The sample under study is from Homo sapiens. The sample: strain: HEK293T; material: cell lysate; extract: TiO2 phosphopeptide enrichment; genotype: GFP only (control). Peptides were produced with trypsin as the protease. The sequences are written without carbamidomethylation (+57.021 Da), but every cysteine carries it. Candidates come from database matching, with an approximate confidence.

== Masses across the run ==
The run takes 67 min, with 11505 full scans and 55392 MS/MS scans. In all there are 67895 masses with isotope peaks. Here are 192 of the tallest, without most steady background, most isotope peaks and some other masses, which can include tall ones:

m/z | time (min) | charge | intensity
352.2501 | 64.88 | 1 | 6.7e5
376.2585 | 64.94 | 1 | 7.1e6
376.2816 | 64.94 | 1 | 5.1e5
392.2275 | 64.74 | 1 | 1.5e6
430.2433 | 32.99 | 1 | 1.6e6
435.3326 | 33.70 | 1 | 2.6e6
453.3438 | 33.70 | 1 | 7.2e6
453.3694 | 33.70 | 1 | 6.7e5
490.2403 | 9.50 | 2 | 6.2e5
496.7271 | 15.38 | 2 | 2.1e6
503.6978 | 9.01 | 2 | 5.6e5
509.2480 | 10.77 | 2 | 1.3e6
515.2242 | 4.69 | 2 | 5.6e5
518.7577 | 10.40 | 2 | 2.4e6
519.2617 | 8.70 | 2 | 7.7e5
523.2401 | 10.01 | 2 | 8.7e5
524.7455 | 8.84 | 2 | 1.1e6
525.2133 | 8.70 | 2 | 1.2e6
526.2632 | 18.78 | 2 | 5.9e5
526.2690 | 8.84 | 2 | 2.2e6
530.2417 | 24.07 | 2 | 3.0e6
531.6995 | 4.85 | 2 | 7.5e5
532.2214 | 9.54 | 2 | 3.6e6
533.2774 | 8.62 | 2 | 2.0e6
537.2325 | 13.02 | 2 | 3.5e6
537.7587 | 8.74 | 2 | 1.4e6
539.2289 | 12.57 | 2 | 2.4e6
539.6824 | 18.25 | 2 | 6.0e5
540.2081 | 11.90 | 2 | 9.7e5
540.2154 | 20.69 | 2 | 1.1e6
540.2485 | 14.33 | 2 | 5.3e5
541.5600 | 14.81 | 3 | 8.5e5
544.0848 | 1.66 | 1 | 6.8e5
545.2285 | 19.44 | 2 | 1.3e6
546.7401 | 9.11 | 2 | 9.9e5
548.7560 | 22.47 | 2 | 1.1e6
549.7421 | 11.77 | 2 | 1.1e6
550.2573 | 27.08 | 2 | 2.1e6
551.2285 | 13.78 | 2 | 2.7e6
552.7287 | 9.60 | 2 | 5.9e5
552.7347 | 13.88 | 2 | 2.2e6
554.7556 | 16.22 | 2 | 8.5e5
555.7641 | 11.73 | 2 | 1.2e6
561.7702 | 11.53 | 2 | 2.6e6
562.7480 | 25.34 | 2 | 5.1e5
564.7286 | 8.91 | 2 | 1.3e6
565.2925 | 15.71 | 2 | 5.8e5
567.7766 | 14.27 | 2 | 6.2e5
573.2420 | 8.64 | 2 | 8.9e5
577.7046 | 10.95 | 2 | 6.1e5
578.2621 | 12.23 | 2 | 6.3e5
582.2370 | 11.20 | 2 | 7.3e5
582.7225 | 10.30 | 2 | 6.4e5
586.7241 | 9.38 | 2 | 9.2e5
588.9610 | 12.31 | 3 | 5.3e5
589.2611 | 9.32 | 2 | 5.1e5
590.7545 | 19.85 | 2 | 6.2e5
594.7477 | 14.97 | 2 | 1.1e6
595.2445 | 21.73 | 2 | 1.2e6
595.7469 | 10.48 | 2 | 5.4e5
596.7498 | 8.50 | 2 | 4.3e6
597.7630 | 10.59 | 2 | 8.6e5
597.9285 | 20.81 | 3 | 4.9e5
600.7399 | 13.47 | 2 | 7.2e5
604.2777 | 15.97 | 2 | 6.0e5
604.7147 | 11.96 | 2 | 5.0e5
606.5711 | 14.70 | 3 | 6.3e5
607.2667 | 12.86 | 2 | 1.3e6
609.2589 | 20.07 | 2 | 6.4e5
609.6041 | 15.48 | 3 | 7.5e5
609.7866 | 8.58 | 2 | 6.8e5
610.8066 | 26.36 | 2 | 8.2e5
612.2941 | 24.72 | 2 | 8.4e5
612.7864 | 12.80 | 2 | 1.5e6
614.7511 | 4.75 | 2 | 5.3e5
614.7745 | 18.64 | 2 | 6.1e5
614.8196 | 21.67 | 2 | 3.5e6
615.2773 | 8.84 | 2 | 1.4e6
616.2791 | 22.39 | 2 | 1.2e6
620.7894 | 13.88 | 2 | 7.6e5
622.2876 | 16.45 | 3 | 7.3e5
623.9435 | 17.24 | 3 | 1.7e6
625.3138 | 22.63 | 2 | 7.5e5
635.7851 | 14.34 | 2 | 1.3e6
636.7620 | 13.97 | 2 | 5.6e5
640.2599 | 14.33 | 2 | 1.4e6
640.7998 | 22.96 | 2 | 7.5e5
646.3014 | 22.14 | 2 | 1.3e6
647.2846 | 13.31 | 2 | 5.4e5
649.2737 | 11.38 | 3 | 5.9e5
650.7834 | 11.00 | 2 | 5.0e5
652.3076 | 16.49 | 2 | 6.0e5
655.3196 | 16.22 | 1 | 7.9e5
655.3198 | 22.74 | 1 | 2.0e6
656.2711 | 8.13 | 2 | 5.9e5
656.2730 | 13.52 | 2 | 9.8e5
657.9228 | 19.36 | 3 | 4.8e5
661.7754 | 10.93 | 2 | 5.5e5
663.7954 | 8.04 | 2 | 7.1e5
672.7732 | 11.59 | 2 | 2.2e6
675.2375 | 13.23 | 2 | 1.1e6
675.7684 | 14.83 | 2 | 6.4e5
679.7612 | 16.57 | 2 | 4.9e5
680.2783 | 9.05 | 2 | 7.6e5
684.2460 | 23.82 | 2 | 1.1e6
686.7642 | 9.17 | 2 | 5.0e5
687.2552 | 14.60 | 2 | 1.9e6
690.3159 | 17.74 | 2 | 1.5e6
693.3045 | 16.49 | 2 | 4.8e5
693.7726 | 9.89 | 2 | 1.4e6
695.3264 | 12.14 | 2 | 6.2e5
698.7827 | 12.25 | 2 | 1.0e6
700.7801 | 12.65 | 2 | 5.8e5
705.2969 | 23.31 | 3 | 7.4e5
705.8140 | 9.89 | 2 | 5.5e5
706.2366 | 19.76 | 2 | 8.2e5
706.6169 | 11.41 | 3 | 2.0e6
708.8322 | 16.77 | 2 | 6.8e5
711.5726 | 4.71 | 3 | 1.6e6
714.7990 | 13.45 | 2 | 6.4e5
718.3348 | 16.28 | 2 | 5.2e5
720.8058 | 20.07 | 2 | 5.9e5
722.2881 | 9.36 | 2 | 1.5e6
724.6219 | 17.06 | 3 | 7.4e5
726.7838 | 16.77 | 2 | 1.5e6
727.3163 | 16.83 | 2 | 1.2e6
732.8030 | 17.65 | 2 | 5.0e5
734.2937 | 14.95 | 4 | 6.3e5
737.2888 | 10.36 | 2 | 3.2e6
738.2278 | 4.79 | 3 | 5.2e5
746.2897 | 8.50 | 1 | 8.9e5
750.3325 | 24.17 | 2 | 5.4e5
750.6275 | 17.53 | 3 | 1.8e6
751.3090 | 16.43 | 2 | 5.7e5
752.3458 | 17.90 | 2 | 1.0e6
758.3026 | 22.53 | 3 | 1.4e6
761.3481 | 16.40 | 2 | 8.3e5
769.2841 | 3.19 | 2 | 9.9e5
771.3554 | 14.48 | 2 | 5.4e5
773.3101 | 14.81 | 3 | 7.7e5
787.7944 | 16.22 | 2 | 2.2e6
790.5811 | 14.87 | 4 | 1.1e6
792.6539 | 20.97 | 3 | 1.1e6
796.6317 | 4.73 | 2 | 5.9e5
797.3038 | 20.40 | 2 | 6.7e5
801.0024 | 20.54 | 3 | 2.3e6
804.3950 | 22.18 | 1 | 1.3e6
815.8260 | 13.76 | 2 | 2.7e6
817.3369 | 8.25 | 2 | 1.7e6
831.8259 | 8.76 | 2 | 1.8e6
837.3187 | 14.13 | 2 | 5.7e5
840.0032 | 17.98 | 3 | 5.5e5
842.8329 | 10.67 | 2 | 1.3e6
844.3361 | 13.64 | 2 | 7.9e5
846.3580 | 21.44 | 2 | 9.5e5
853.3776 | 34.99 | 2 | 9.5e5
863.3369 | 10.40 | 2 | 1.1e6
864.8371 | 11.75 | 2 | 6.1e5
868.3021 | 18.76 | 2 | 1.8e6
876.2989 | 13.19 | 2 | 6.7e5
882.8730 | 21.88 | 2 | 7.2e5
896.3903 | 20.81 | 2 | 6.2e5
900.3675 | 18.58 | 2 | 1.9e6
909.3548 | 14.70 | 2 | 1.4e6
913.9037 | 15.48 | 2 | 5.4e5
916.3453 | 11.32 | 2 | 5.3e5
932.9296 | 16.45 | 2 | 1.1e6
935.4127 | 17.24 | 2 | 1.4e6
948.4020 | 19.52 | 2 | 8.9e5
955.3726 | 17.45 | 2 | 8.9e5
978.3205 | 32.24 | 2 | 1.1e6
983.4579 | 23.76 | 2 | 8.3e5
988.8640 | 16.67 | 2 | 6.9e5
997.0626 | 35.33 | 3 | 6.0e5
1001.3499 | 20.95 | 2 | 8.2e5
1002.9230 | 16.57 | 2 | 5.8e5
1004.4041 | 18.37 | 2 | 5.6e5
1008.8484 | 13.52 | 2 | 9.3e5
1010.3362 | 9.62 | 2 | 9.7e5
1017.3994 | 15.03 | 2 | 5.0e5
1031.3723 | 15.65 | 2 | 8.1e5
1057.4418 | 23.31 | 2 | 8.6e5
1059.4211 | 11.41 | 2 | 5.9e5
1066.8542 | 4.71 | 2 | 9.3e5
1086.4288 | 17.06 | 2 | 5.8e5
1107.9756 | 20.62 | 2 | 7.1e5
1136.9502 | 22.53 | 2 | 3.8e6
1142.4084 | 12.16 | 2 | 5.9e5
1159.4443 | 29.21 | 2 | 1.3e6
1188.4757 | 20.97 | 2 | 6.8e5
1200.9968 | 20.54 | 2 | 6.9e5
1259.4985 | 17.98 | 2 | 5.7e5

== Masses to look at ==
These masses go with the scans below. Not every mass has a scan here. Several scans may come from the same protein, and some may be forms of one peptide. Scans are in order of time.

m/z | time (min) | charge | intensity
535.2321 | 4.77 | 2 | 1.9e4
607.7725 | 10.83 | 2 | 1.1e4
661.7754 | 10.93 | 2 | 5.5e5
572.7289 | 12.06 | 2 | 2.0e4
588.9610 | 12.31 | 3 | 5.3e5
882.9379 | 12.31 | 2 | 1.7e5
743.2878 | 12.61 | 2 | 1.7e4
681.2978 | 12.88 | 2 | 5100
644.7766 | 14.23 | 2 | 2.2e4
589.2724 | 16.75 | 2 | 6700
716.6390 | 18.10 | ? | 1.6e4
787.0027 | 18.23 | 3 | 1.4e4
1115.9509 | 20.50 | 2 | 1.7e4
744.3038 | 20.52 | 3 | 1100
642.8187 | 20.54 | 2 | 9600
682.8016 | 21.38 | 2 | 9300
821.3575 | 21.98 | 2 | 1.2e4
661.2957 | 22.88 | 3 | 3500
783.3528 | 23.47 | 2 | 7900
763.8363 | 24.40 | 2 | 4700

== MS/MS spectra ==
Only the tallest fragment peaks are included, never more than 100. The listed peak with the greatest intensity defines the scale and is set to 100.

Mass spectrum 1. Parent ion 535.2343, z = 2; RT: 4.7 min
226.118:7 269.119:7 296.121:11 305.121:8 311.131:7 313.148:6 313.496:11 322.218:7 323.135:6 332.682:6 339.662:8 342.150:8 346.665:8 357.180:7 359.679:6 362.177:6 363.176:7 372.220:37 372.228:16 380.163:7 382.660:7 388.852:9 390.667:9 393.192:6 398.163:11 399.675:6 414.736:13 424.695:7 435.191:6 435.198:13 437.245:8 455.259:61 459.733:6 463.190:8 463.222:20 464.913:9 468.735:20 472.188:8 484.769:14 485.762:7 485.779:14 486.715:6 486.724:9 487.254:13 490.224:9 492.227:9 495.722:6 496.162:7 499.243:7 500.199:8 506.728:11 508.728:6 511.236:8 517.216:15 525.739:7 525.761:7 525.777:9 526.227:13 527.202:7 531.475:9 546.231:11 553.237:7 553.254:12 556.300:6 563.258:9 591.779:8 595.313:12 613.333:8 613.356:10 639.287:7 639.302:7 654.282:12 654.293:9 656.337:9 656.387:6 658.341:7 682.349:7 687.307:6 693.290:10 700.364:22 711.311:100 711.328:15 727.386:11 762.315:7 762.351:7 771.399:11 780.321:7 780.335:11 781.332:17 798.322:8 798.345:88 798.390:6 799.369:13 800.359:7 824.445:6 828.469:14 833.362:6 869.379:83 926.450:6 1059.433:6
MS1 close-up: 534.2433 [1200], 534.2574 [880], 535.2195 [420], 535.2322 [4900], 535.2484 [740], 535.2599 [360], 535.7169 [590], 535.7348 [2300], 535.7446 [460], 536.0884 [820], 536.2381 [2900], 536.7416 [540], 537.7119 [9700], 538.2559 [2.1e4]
Fragment assignments: 372.220: y3, 553.237: y4, 654.282: y5, 711.311: y6, 798.345: y7, 399.675: y7++, 869.379: y8, 435.191: y8++, 517.216: b6, 455.259: y4-H3PO4, 556.300: y5-H3PO4, 613.333: y6-H3PO4, 693.290: y6-H2O, 700.364: y7-H3PO4, 780.335: y7-H2O, 390.667: y7-H2O++, 771.399: y8-H3PO4, 398.163: b5-H2O, 526.227: prec-H2O++, 226.118: PQ internal
Likeliest peptide: EAASGTT(+79.97)PQK [99%]

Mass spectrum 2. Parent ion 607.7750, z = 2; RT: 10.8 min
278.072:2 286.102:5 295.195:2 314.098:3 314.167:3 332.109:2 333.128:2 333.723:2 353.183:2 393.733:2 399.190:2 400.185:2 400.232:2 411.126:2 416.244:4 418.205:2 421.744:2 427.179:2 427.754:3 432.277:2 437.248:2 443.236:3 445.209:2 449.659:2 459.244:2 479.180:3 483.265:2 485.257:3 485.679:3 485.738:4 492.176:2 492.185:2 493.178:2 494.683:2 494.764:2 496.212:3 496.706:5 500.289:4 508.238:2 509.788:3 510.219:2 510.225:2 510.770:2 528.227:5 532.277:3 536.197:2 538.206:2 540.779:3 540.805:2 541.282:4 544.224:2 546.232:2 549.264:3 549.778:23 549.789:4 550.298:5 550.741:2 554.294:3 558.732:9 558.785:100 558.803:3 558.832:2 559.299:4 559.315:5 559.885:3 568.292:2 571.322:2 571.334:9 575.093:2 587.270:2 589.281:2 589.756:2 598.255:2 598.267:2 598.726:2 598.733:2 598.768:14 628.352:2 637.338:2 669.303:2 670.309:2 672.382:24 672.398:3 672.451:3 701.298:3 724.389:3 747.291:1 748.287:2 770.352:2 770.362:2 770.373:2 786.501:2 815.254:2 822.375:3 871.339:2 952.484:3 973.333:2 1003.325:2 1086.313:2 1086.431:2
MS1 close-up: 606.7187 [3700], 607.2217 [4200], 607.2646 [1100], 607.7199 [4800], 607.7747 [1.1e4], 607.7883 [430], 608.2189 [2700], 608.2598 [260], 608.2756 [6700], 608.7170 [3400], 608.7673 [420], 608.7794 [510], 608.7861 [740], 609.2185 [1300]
Fragment assignments: 598.267: y4, 669.303: y5, 770.352: y6, 485.738: y8++, 332.109: b3, 546.232: b5, 500.289: y4-H3PO4, 571.334: y5-H3PO4, 672.382: y6-H3PO4, 314.098: b3-H2O, 427.179: b4-H2O, 528.227: b5-H2O, 558.785: prec-H3PO4++, 598.768: prec-H2O++
Likeliest peptide: EDSLTAS(+79.97)QRK [99%]

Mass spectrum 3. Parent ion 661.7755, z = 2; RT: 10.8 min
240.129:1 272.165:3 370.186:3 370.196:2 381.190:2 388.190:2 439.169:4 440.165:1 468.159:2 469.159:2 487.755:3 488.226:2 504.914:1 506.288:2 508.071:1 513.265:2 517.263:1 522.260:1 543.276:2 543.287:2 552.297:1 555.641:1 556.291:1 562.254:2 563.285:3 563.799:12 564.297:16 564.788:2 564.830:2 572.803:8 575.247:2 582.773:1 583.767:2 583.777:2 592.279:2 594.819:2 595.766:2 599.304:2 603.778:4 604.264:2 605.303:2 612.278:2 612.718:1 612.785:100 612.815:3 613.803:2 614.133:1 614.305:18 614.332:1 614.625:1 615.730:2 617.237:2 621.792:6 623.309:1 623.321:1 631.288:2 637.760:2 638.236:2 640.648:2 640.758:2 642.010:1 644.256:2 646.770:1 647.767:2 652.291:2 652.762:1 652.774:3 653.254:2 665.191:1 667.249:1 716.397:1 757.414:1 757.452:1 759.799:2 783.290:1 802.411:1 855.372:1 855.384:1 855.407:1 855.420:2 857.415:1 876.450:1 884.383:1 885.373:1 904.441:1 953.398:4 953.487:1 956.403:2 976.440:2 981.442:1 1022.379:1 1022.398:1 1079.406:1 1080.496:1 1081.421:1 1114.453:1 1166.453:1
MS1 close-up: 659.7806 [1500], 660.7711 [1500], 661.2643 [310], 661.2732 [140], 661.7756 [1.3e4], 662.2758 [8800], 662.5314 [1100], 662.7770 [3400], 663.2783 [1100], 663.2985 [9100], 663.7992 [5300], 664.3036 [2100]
Fragment assignments: 439.169: y3, 855.384: y6, 1022.379: y7, 1079.406: y8, 468.159: b4, 884.383: b7, 757.414: y6-H3PO4, 370.186: b4-H3PO4, 953.398: b8-H3PO4, 440.165: a4, 612.785: prec-H3PO4++, 652.774: prec-H2O++, 653.254: prec-NH3++
Likeliest peptide: SRGS(+79.97)PRYS(+79.97)PR [85%]

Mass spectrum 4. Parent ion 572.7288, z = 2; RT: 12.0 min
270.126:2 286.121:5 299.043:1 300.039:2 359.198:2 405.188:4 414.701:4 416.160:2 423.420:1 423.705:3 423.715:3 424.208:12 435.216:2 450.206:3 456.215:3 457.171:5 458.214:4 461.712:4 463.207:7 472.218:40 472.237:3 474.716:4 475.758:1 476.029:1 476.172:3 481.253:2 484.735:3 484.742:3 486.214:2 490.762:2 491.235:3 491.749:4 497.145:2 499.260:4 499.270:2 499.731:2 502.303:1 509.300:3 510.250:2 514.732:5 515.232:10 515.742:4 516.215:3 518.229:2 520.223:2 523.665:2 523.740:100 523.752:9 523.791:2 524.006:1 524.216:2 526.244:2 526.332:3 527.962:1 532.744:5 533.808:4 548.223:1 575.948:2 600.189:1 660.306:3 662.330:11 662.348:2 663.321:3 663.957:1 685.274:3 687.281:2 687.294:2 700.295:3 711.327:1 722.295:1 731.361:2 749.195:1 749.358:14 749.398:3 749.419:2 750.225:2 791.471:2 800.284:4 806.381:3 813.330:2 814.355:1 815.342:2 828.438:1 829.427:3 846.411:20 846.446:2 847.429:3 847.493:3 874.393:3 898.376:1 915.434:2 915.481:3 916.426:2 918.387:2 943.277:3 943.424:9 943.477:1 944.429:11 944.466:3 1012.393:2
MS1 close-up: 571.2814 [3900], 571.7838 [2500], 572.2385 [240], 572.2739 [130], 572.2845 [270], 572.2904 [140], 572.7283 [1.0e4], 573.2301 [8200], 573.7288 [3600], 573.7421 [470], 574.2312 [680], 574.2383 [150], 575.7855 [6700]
Fragment assignments: 499.260: y4, 662.330: y5, 749.358: y6, 846.411: y7, 423.705: y7++, 299.043: b2, 481.253: y4-H2O, 731.361: y6-H2O, 414.701: y7-H2O++, 915.434: y8-H3PO4, 458.214: y8-H3PO4++, 548.223: b5-H3PO4, 685.274: b6-H3PO4, 813.330: b7-H3PO4, 523.740: prec-H3PO4++, 516.215: SYHQ internal
Likeliest peptide: MS(+79.97)PSYHQSK [99%]

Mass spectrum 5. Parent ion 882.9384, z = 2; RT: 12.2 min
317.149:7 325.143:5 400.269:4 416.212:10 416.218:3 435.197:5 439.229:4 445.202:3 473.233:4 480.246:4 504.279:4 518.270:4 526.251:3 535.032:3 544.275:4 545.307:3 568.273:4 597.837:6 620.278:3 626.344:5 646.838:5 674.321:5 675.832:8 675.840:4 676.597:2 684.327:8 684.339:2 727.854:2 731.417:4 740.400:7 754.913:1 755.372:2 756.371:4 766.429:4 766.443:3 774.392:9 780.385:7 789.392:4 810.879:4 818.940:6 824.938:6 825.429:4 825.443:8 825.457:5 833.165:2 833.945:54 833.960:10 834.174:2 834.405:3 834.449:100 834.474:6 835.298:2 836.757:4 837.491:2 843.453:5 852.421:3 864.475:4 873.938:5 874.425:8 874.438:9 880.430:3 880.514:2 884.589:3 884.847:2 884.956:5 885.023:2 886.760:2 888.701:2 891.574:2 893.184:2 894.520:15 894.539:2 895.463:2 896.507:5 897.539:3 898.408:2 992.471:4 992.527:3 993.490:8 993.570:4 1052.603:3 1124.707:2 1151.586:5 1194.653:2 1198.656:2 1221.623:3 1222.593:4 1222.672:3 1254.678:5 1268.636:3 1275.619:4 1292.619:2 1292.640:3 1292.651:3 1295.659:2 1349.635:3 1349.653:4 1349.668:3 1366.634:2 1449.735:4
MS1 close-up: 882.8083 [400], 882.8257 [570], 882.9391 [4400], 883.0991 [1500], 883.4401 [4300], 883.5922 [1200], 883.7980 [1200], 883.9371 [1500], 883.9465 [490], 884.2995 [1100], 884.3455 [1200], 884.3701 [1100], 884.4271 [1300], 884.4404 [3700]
Fragment assignments: 400.269: y3, 1221.623: y11, 1292.640: y12, 1349.653: y13, 317.149: b3, 416.212: b4, 473.233: b5, 544.275: b6, 894.520: y8-H3PO4, 1052.603: y10-H3PO4, 1194.653: y12-H3PO4, 1275.619: y12-NH3, 597.837: y12-H3PO4++, 626.344: y13-H3PO4++, 780.385: y15-NH3++, 684.327: b8-H2O, 755.372: b9-H2O, 852.421: b10-H2O, 833.945: prec-H3PO4++, 873.938: prec-H2O++, 874.425: prec-NH3++, 874.438: prec-H2O++ isotope
Likeliest peptide: TSQVGAASAPAKES(+79.97)PRK [90%]

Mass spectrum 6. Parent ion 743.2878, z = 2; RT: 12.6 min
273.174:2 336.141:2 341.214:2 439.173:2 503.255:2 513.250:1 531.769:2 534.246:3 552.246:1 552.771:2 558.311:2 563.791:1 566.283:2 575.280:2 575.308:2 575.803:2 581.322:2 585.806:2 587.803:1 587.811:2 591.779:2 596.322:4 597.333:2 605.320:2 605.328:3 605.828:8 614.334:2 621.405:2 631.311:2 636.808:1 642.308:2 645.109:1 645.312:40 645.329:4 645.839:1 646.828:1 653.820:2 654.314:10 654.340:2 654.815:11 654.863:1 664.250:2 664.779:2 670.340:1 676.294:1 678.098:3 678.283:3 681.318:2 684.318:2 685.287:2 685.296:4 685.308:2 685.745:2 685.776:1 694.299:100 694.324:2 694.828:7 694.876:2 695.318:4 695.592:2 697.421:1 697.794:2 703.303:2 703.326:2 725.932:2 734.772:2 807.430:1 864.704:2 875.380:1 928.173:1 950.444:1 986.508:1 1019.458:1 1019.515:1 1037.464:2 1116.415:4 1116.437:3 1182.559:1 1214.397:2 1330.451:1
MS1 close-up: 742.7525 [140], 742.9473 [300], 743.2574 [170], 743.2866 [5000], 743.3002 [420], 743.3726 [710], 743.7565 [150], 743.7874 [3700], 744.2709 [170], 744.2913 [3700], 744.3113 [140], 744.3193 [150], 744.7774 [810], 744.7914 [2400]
Fragment assignments: 439.173: y3, 552.246: y4, 664.250: y9++, 1214.397: b9, 534.246: y4-H2O, 531.769: y8-H3PO4++, 513.250: b5-H3PO4, 1116.415: b9-H3PO4, 694.299: prec-H3PO4++, 734.772: prec-NH3++
Likeliest peptide: SAS(+79.97)RERS(+79.97)LS(+79.97)PR [35%]; or S(+79.97)ASRERS(+79.97)LS(+79.97)PR [35%]; or S(+79.97)AS(+79.97)RERSLS(+79.97)PR [15%]

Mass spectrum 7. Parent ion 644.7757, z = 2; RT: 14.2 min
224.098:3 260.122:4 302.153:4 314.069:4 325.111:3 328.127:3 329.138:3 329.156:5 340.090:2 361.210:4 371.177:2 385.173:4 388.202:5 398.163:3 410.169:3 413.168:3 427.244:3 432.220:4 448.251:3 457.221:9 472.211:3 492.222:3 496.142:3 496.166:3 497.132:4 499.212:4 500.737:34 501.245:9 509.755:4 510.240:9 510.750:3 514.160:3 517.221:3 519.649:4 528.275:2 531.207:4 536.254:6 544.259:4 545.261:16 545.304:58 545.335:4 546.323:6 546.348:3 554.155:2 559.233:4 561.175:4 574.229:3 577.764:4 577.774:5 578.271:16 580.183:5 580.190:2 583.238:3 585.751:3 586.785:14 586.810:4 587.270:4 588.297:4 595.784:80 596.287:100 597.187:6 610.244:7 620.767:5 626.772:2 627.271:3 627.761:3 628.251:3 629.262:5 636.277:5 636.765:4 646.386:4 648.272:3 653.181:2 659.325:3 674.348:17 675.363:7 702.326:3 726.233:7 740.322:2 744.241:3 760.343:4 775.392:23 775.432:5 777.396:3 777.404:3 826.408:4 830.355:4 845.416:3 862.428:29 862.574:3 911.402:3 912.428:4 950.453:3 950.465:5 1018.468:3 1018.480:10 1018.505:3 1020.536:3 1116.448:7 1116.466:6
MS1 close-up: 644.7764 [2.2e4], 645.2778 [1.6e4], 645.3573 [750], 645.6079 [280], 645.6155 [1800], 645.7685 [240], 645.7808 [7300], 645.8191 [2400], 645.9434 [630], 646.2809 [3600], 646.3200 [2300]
Fragment assignments: 448.251: y4, 545.304: y5, 674.348: y6, 775.392: y7, 388.202: y7++, 862.428: y8, 1116.466: y10, 340.090: b3, 514.160: b5, 744.241: b7, 528.275: y5-NH3, 1018.480: y10-H3PO4, 545.261: y11-H3PO4++, 496.142: b5-H2O, 517.221: b6-H3PO4, 597.187: b6-H2O, 726.233: b7-H2O, 830.355: b9-H3PO4, 595.784: prec-H3PO4++, 596.287: prec-H3PO4++ isotope
Likeliest peptide: TAS(+79.97)SSTEPSVSR [75%]; or TASS(+79.97)STEPSVSR [20%]

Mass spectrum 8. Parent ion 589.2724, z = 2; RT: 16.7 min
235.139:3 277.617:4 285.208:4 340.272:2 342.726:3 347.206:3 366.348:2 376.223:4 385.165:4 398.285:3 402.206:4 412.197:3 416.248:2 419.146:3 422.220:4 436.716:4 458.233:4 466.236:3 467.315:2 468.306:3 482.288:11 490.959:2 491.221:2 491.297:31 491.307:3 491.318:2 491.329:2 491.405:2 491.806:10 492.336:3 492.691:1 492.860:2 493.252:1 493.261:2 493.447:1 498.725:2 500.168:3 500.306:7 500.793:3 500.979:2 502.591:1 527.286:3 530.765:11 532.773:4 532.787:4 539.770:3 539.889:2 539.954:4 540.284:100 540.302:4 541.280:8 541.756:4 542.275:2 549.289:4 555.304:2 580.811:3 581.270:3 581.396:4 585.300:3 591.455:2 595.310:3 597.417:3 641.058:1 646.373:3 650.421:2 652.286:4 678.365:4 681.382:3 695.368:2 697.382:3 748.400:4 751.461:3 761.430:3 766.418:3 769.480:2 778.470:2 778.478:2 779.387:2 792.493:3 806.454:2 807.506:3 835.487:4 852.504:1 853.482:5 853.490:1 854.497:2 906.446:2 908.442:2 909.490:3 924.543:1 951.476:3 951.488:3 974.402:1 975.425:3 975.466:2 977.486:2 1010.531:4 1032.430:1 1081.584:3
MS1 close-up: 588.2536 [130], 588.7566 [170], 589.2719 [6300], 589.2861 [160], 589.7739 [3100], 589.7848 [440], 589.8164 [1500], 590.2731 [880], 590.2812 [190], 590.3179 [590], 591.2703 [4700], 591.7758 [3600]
Fragment assignments: 500.168: y4, 398.285: b3, 678.365: b5, 974.402: b7, 540.284: prec-H3PO4++
Likeliest peptide: RKLS(+79.97)LS(+79.97)EGK [95%]

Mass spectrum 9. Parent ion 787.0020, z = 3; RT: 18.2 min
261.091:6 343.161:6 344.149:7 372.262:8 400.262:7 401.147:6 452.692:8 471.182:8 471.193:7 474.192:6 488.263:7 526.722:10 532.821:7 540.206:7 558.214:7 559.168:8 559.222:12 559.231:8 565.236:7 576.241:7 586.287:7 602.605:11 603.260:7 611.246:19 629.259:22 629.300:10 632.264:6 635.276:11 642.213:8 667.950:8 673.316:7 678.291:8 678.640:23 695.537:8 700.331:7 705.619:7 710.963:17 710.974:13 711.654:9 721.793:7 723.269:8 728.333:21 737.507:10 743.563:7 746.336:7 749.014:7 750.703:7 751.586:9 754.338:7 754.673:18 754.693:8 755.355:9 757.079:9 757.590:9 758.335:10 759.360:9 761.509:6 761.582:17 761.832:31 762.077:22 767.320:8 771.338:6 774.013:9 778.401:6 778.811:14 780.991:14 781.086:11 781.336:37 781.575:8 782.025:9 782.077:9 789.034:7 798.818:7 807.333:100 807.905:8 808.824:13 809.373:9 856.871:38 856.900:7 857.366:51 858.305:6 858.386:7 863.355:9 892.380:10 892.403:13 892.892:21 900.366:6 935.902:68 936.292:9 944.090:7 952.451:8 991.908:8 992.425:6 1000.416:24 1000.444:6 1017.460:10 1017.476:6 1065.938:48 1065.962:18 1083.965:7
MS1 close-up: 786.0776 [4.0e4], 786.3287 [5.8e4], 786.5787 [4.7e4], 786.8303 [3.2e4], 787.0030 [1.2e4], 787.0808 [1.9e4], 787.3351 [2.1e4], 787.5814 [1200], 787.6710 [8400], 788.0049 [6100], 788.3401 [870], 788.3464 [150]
Fragment assignments: 400.262: y3, 678.291: y12++, 721.793: y13++, 778.811: y14++, 807.333: y15++, 856.871: y16++, 892.380: y17++, 935.902: y18++, 1000.416: y19++, 1065.938: y20++, 710.963: y20+++, 576.241: b5, 746.336: b7, 629.300: y12-H3PO4++, 758.335: y15-H3PO4++, 798.818: y15-NH3++, 991.908: y19-NH3++, 471.193: b4-H2O, 558.214: b5-H2O, 629.259: b6-H2O, 728.333: b7-H2O, 900.366: b9-NH3, 754.338: prec-H3PO4+++, 780.991: prec-H2O+++, 781.336: prec-NH3+++, 754.673: prec-H3PO4+++ isotope, 857.366: y16++ isotope
Likeliest peptide: EVMESAVGNSSGSGQNEES(+79.97)PRK [75%]; or EVMESAVGNSSGS(+79.97)GQNEESPRK [5%]

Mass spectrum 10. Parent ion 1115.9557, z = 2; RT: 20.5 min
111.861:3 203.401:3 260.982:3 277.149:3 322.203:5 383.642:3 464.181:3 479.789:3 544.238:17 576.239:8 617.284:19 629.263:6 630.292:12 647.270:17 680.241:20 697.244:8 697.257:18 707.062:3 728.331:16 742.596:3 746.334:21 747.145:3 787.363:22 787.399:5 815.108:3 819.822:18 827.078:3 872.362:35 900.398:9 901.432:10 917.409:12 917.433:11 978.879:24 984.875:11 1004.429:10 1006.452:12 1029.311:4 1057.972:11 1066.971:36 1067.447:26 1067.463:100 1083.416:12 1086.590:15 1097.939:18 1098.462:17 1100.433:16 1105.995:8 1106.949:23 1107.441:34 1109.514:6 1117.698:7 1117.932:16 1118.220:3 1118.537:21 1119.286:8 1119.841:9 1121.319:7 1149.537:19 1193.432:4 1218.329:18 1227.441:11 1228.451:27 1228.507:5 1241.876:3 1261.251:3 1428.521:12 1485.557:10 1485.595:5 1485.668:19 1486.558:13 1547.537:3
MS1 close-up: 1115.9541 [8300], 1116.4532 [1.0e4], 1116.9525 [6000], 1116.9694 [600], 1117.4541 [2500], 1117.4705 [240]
Fragment assignments: 697.257: y5, 1083.416: y9, 1227.441: y11, 1428.521: y13, 1485.557: y14, 576.239: b5, 647.270: b6, 746.334: b7, 917.409: b9, 1004.429: b10, 680.241: y5-NH3, 819.822: y16-NH3++, 629.263: b6-H2O, 728.331: b7-H2O, 1066.971: prec-H3PO4++, 1106.949: prec-H2O++, 1107.441: prec-NH3++, 1486.558: y14 isotope
Likeliest peptide: EVMESAVGNSSGSGQNEES(+79.97)PR [85%]; or EVMESAVGNSSGS(+79.97)GQNEESPR [5%]

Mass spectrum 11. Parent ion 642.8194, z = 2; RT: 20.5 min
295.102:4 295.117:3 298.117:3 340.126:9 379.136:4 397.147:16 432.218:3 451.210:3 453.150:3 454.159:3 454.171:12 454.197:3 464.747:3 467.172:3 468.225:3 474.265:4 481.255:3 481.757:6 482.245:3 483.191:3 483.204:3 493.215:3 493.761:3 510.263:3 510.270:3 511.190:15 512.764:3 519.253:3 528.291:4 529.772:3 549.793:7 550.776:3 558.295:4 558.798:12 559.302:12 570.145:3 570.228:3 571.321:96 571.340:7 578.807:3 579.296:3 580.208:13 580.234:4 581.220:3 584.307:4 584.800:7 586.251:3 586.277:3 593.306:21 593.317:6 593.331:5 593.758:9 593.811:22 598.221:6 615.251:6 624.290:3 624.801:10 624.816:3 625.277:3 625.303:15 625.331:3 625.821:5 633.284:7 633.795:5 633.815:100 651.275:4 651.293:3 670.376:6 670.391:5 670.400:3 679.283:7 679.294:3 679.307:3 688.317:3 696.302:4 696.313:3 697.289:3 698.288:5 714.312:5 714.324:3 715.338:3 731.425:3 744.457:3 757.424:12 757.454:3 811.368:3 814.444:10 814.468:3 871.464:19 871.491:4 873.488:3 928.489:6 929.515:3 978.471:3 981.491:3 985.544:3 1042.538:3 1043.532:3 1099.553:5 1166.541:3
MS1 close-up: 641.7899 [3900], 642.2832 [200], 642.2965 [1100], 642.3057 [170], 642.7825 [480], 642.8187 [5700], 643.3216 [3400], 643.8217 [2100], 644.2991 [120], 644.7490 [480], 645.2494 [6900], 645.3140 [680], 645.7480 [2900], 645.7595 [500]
Fragment assignments: 474.265: y4, 571.321: y5, 670.391: y6, 757.424: y7, 814.444: y8, 871.464: y9, 928.489: y10, 464.747: y10++, 1042.538: y12, 1099.553: y13, 615.251: b9, 714.312: b10, 811.368: b11, 512.764: y12-H2O++, 340.126: b5-NH3, 397.147: b6-NH3, 454.171: b7-NH3, 511.190: b8-NH3, 598.221: b9-NH3, 696.302: b10-H2O, 697.289: b10-NH3, 633.815: prec-H2O++
Likeliest peptide: QGGGGGGGSVPGIER [99%]

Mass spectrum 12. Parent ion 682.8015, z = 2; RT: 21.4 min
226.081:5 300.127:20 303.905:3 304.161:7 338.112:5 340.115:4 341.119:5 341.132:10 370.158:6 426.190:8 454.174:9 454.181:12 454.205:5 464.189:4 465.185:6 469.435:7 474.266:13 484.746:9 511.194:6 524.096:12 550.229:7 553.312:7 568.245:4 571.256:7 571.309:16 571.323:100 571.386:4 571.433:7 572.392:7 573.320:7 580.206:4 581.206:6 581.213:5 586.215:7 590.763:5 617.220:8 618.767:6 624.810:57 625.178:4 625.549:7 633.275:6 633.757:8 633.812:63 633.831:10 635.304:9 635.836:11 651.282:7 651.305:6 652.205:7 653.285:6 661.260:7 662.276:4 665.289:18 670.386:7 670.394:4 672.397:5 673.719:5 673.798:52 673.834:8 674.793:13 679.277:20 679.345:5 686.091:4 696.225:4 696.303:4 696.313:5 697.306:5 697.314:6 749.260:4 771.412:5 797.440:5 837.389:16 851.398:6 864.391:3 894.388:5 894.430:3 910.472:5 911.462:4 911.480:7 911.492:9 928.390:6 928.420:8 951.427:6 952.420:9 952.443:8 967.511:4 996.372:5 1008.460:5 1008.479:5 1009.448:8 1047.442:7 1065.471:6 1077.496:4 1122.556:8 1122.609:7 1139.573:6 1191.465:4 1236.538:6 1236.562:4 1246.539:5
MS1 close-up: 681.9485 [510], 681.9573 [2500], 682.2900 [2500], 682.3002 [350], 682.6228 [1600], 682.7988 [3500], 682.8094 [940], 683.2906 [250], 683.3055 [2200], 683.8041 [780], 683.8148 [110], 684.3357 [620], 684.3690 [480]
Against scan 11, the neutral mass is about 79.96 Da heavier. Shared peaks include that scan's y4, y5 and y6. Moved by the same mass: scan 11's y7 to 837.389, y9 to 951.427, y10 to 1008.460.
Fragment assignments: 304.161: y2, 474.266: y4, 571.323: y5, 670.386: y6, 837.389: y7, 951.427: y9, 1008.460: y10, 1065.471: y11, 1236.538: y14, 618.767: y14++, 300.127: b4, 553.312: y5-H2O, 910.472: y10-H3PO4, 226.081: b3-NH3, 454.174: b7-NH3, 511.194: b8-NH3, 696.303: b10-H3PO4, 633.812: prec-H3PO4++, 673.798: prec-H2O++
Likeliest peptide: QGGGGGGGS(+79.97)VPGIER [99%]

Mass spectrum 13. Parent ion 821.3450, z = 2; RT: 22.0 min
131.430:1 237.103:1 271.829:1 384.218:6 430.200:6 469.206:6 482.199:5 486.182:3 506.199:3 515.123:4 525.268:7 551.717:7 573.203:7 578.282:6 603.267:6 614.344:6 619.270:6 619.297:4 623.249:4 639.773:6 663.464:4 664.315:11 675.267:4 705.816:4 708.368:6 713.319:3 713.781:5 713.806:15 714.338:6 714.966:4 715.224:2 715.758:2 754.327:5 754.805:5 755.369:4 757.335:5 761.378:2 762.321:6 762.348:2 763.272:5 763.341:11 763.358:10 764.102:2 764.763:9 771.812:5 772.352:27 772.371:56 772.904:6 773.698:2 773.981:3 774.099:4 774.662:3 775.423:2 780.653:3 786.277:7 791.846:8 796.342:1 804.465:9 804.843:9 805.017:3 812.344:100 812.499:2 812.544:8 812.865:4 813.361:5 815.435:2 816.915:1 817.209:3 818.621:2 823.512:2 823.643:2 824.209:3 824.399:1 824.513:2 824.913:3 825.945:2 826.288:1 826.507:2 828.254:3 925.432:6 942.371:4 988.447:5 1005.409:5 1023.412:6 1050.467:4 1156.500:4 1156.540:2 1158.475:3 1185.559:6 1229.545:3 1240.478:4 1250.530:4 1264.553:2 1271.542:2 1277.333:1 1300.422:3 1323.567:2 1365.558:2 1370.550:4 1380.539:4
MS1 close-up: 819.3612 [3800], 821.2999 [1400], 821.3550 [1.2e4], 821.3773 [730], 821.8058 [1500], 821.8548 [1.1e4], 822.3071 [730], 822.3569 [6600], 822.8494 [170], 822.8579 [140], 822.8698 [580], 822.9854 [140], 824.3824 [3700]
Fragment assignments: 619.270: y5, 786.277: y6, 942.371: y7, 1156.500: y9, 1271.542: y10, 713.319: y12++, 486.182: b5, 1023.412: b9, 1380.539: b12, 664.315: y12-H3PO4++, 925.432: b9-H3PO4, 1005.409: b9-H2O, 772.352: prec-H3PO4++, 812.344: prec-H2O++
Likeliest peptide: ESPGDLTRS(+79.97)PEMDK [95%]

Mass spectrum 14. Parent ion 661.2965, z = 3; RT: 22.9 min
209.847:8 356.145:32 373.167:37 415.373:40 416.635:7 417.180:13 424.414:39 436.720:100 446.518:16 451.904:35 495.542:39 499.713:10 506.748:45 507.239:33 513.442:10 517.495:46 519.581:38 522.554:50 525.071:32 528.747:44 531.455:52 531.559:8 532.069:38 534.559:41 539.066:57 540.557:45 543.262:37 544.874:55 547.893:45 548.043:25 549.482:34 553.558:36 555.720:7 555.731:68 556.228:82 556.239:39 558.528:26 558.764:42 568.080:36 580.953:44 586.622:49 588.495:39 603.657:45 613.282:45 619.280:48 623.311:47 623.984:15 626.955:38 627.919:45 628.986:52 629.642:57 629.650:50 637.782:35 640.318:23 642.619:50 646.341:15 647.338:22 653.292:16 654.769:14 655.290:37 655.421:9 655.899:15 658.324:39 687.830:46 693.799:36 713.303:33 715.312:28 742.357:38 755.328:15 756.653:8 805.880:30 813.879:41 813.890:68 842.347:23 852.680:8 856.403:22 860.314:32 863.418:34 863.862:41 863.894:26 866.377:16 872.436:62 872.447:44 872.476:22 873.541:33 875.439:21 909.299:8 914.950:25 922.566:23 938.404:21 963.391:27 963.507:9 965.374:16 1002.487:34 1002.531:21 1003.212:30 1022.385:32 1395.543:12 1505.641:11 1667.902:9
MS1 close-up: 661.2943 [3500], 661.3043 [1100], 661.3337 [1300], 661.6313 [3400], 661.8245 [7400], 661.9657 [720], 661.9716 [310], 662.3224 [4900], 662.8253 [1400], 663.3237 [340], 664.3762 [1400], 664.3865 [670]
Fragment assignments: 646.341: y5, 872.436: y7, 436.720: y7++, 658.324: y11++, 613.282: y16+++, 866.377: b9, 555.731: b11++, 742.357: y13-NH3++, 813.879: y15-H3PO4++, 963.391: b10-H2O, 655.290: prec-H2O+++, 556.228: b11++ isotope
Likeliest peptide: GSLGS(+79.97)QGAKDEPEEELQK [80%]; or GS(+79.97)LGSQGAKDEPEEELQK [5%]

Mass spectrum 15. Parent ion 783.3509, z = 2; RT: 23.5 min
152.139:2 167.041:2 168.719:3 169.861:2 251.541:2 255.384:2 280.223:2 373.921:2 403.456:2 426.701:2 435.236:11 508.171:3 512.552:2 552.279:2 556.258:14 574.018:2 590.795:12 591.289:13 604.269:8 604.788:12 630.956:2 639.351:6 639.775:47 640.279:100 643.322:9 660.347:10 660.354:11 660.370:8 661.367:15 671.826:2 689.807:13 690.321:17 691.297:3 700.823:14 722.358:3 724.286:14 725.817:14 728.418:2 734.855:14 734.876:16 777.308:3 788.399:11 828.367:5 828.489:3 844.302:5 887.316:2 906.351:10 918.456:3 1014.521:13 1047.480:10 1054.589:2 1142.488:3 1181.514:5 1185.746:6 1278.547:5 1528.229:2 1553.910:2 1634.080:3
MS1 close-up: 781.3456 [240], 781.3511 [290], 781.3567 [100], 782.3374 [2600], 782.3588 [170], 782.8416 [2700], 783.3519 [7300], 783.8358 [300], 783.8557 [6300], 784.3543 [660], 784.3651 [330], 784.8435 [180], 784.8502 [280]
Fragment assignments: 435.236: y3, 660.347: y5, 788.399: y6, 1181.514: y9, 1278.547: y10, 639.775: y10++, 906.351: b8, 643.322: y5-NH3, 590.795: y10-H3PO4++
Likeliest peptide: TSVPS(+79.97)PEQPQPYR [90%]

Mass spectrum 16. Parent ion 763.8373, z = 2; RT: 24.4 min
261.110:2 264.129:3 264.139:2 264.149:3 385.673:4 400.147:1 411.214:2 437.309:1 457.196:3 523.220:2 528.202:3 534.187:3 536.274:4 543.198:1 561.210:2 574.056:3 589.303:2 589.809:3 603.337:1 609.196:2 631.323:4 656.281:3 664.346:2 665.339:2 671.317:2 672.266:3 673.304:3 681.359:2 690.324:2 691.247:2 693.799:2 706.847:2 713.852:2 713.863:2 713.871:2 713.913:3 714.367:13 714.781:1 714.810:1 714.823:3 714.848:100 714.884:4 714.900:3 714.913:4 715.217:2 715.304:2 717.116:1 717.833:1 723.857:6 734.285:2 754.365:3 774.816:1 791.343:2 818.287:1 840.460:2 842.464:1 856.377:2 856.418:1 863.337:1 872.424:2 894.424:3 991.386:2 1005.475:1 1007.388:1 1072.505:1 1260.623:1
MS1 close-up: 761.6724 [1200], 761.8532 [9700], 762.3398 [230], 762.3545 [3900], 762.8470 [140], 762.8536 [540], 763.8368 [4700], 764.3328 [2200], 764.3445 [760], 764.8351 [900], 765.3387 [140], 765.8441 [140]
Fragment assignments: 536.274: y4, 664.346: y5, 589.303: y9++, 734.285: b6, 863.337: b7, 991.386: b8, 523.220: b5-H3PO4, 714.848: prec-H3PO4++, 589.809: y9++ isotope
Likeliest peptide: (-17.03)-QAS(+79.97)RDLEQPTYR [90%]

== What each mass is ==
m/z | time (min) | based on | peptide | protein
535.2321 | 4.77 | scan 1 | EAASGTT(+79.97)PQK | TCOF1
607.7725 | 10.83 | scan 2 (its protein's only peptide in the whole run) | EDSLTAS(+79.97)QRK | SERF1A (rests on one peptide)
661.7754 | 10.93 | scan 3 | SRGS(+79.97)PRYS(+79.97)PR | SRSF1
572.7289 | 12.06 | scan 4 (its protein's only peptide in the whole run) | MS(+79.97)PSYHQSK | VPS8 (rests on one peptide)
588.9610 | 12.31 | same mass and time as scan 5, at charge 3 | TSQVGAASAPAKES(+79.97)PRK | TCOF1
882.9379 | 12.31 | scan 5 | TSQVGAASAPAKES(+79.97)PRK | TCOF1
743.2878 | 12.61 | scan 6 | SAS(+79.97)RERS(+79.97)LS(+79.97)PR (site uncertain) | TJP1
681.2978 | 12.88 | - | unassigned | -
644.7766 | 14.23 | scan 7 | TAS(+79.97)SSTEPSVSR (site uncertain) | OSBPL6
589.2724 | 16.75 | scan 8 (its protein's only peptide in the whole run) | RKLS(+79.97)LS(+79.97)EGK | GLYR1 (rests on one peptide)
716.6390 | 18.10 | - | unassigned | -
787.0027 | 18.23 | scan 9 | EVMESAVGNSSGSGQNEES(+79.97)PRK (site uncertain) | FBXO28
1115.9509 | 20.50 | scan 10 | EVMESAVGNSSGSGQNEES(+79.97)PR (site uncertain) | FBXO28
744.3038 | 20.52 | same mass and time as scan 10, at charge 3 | EVMESAVGNSSGSGQNEES(+79.97)PR (site uncertain) | FBXO28
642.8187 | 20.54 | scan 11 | QGGGGGGGSVPGIER | HNRNPM
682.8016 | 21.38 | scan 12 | QGGGGGGGS(+79.97)VPGIER | HNRNPM
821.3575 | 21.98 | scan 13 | ESPGDLTRS(+79.97)PEMDK | ZZEF1
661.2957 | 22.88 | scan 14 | GSLGS(+79.97)QGAKDEPEEELQK (site uncertain) | TCOF1
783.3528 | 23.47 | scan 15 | TSVPS(+79.97)PEQPQPYR | DENND1A
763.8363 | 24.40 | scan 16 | (-17.03)-QAS(+79.97)RDLEQPTYR | TJP1

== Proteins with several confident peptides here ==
- Scans 1, 5 and 14: 3 peptides of Treacle protein (TCOF1, Q13428). These scans cover residues 368-384, 1264-1273 and 1406-1423 of its 1488 residues.
- Scans 6 and 16: 2 peptides of Tight junction protein 1 (TJP1, Q07157). These scans cover residues 160-170 and 1049-1060 of its 1748 residues.
- Scans 9 and 10: 2 peptides of F-box only protein 28 (FBXO28, Q9NVF7). These scans cover residues 326-347 of its 368 residues.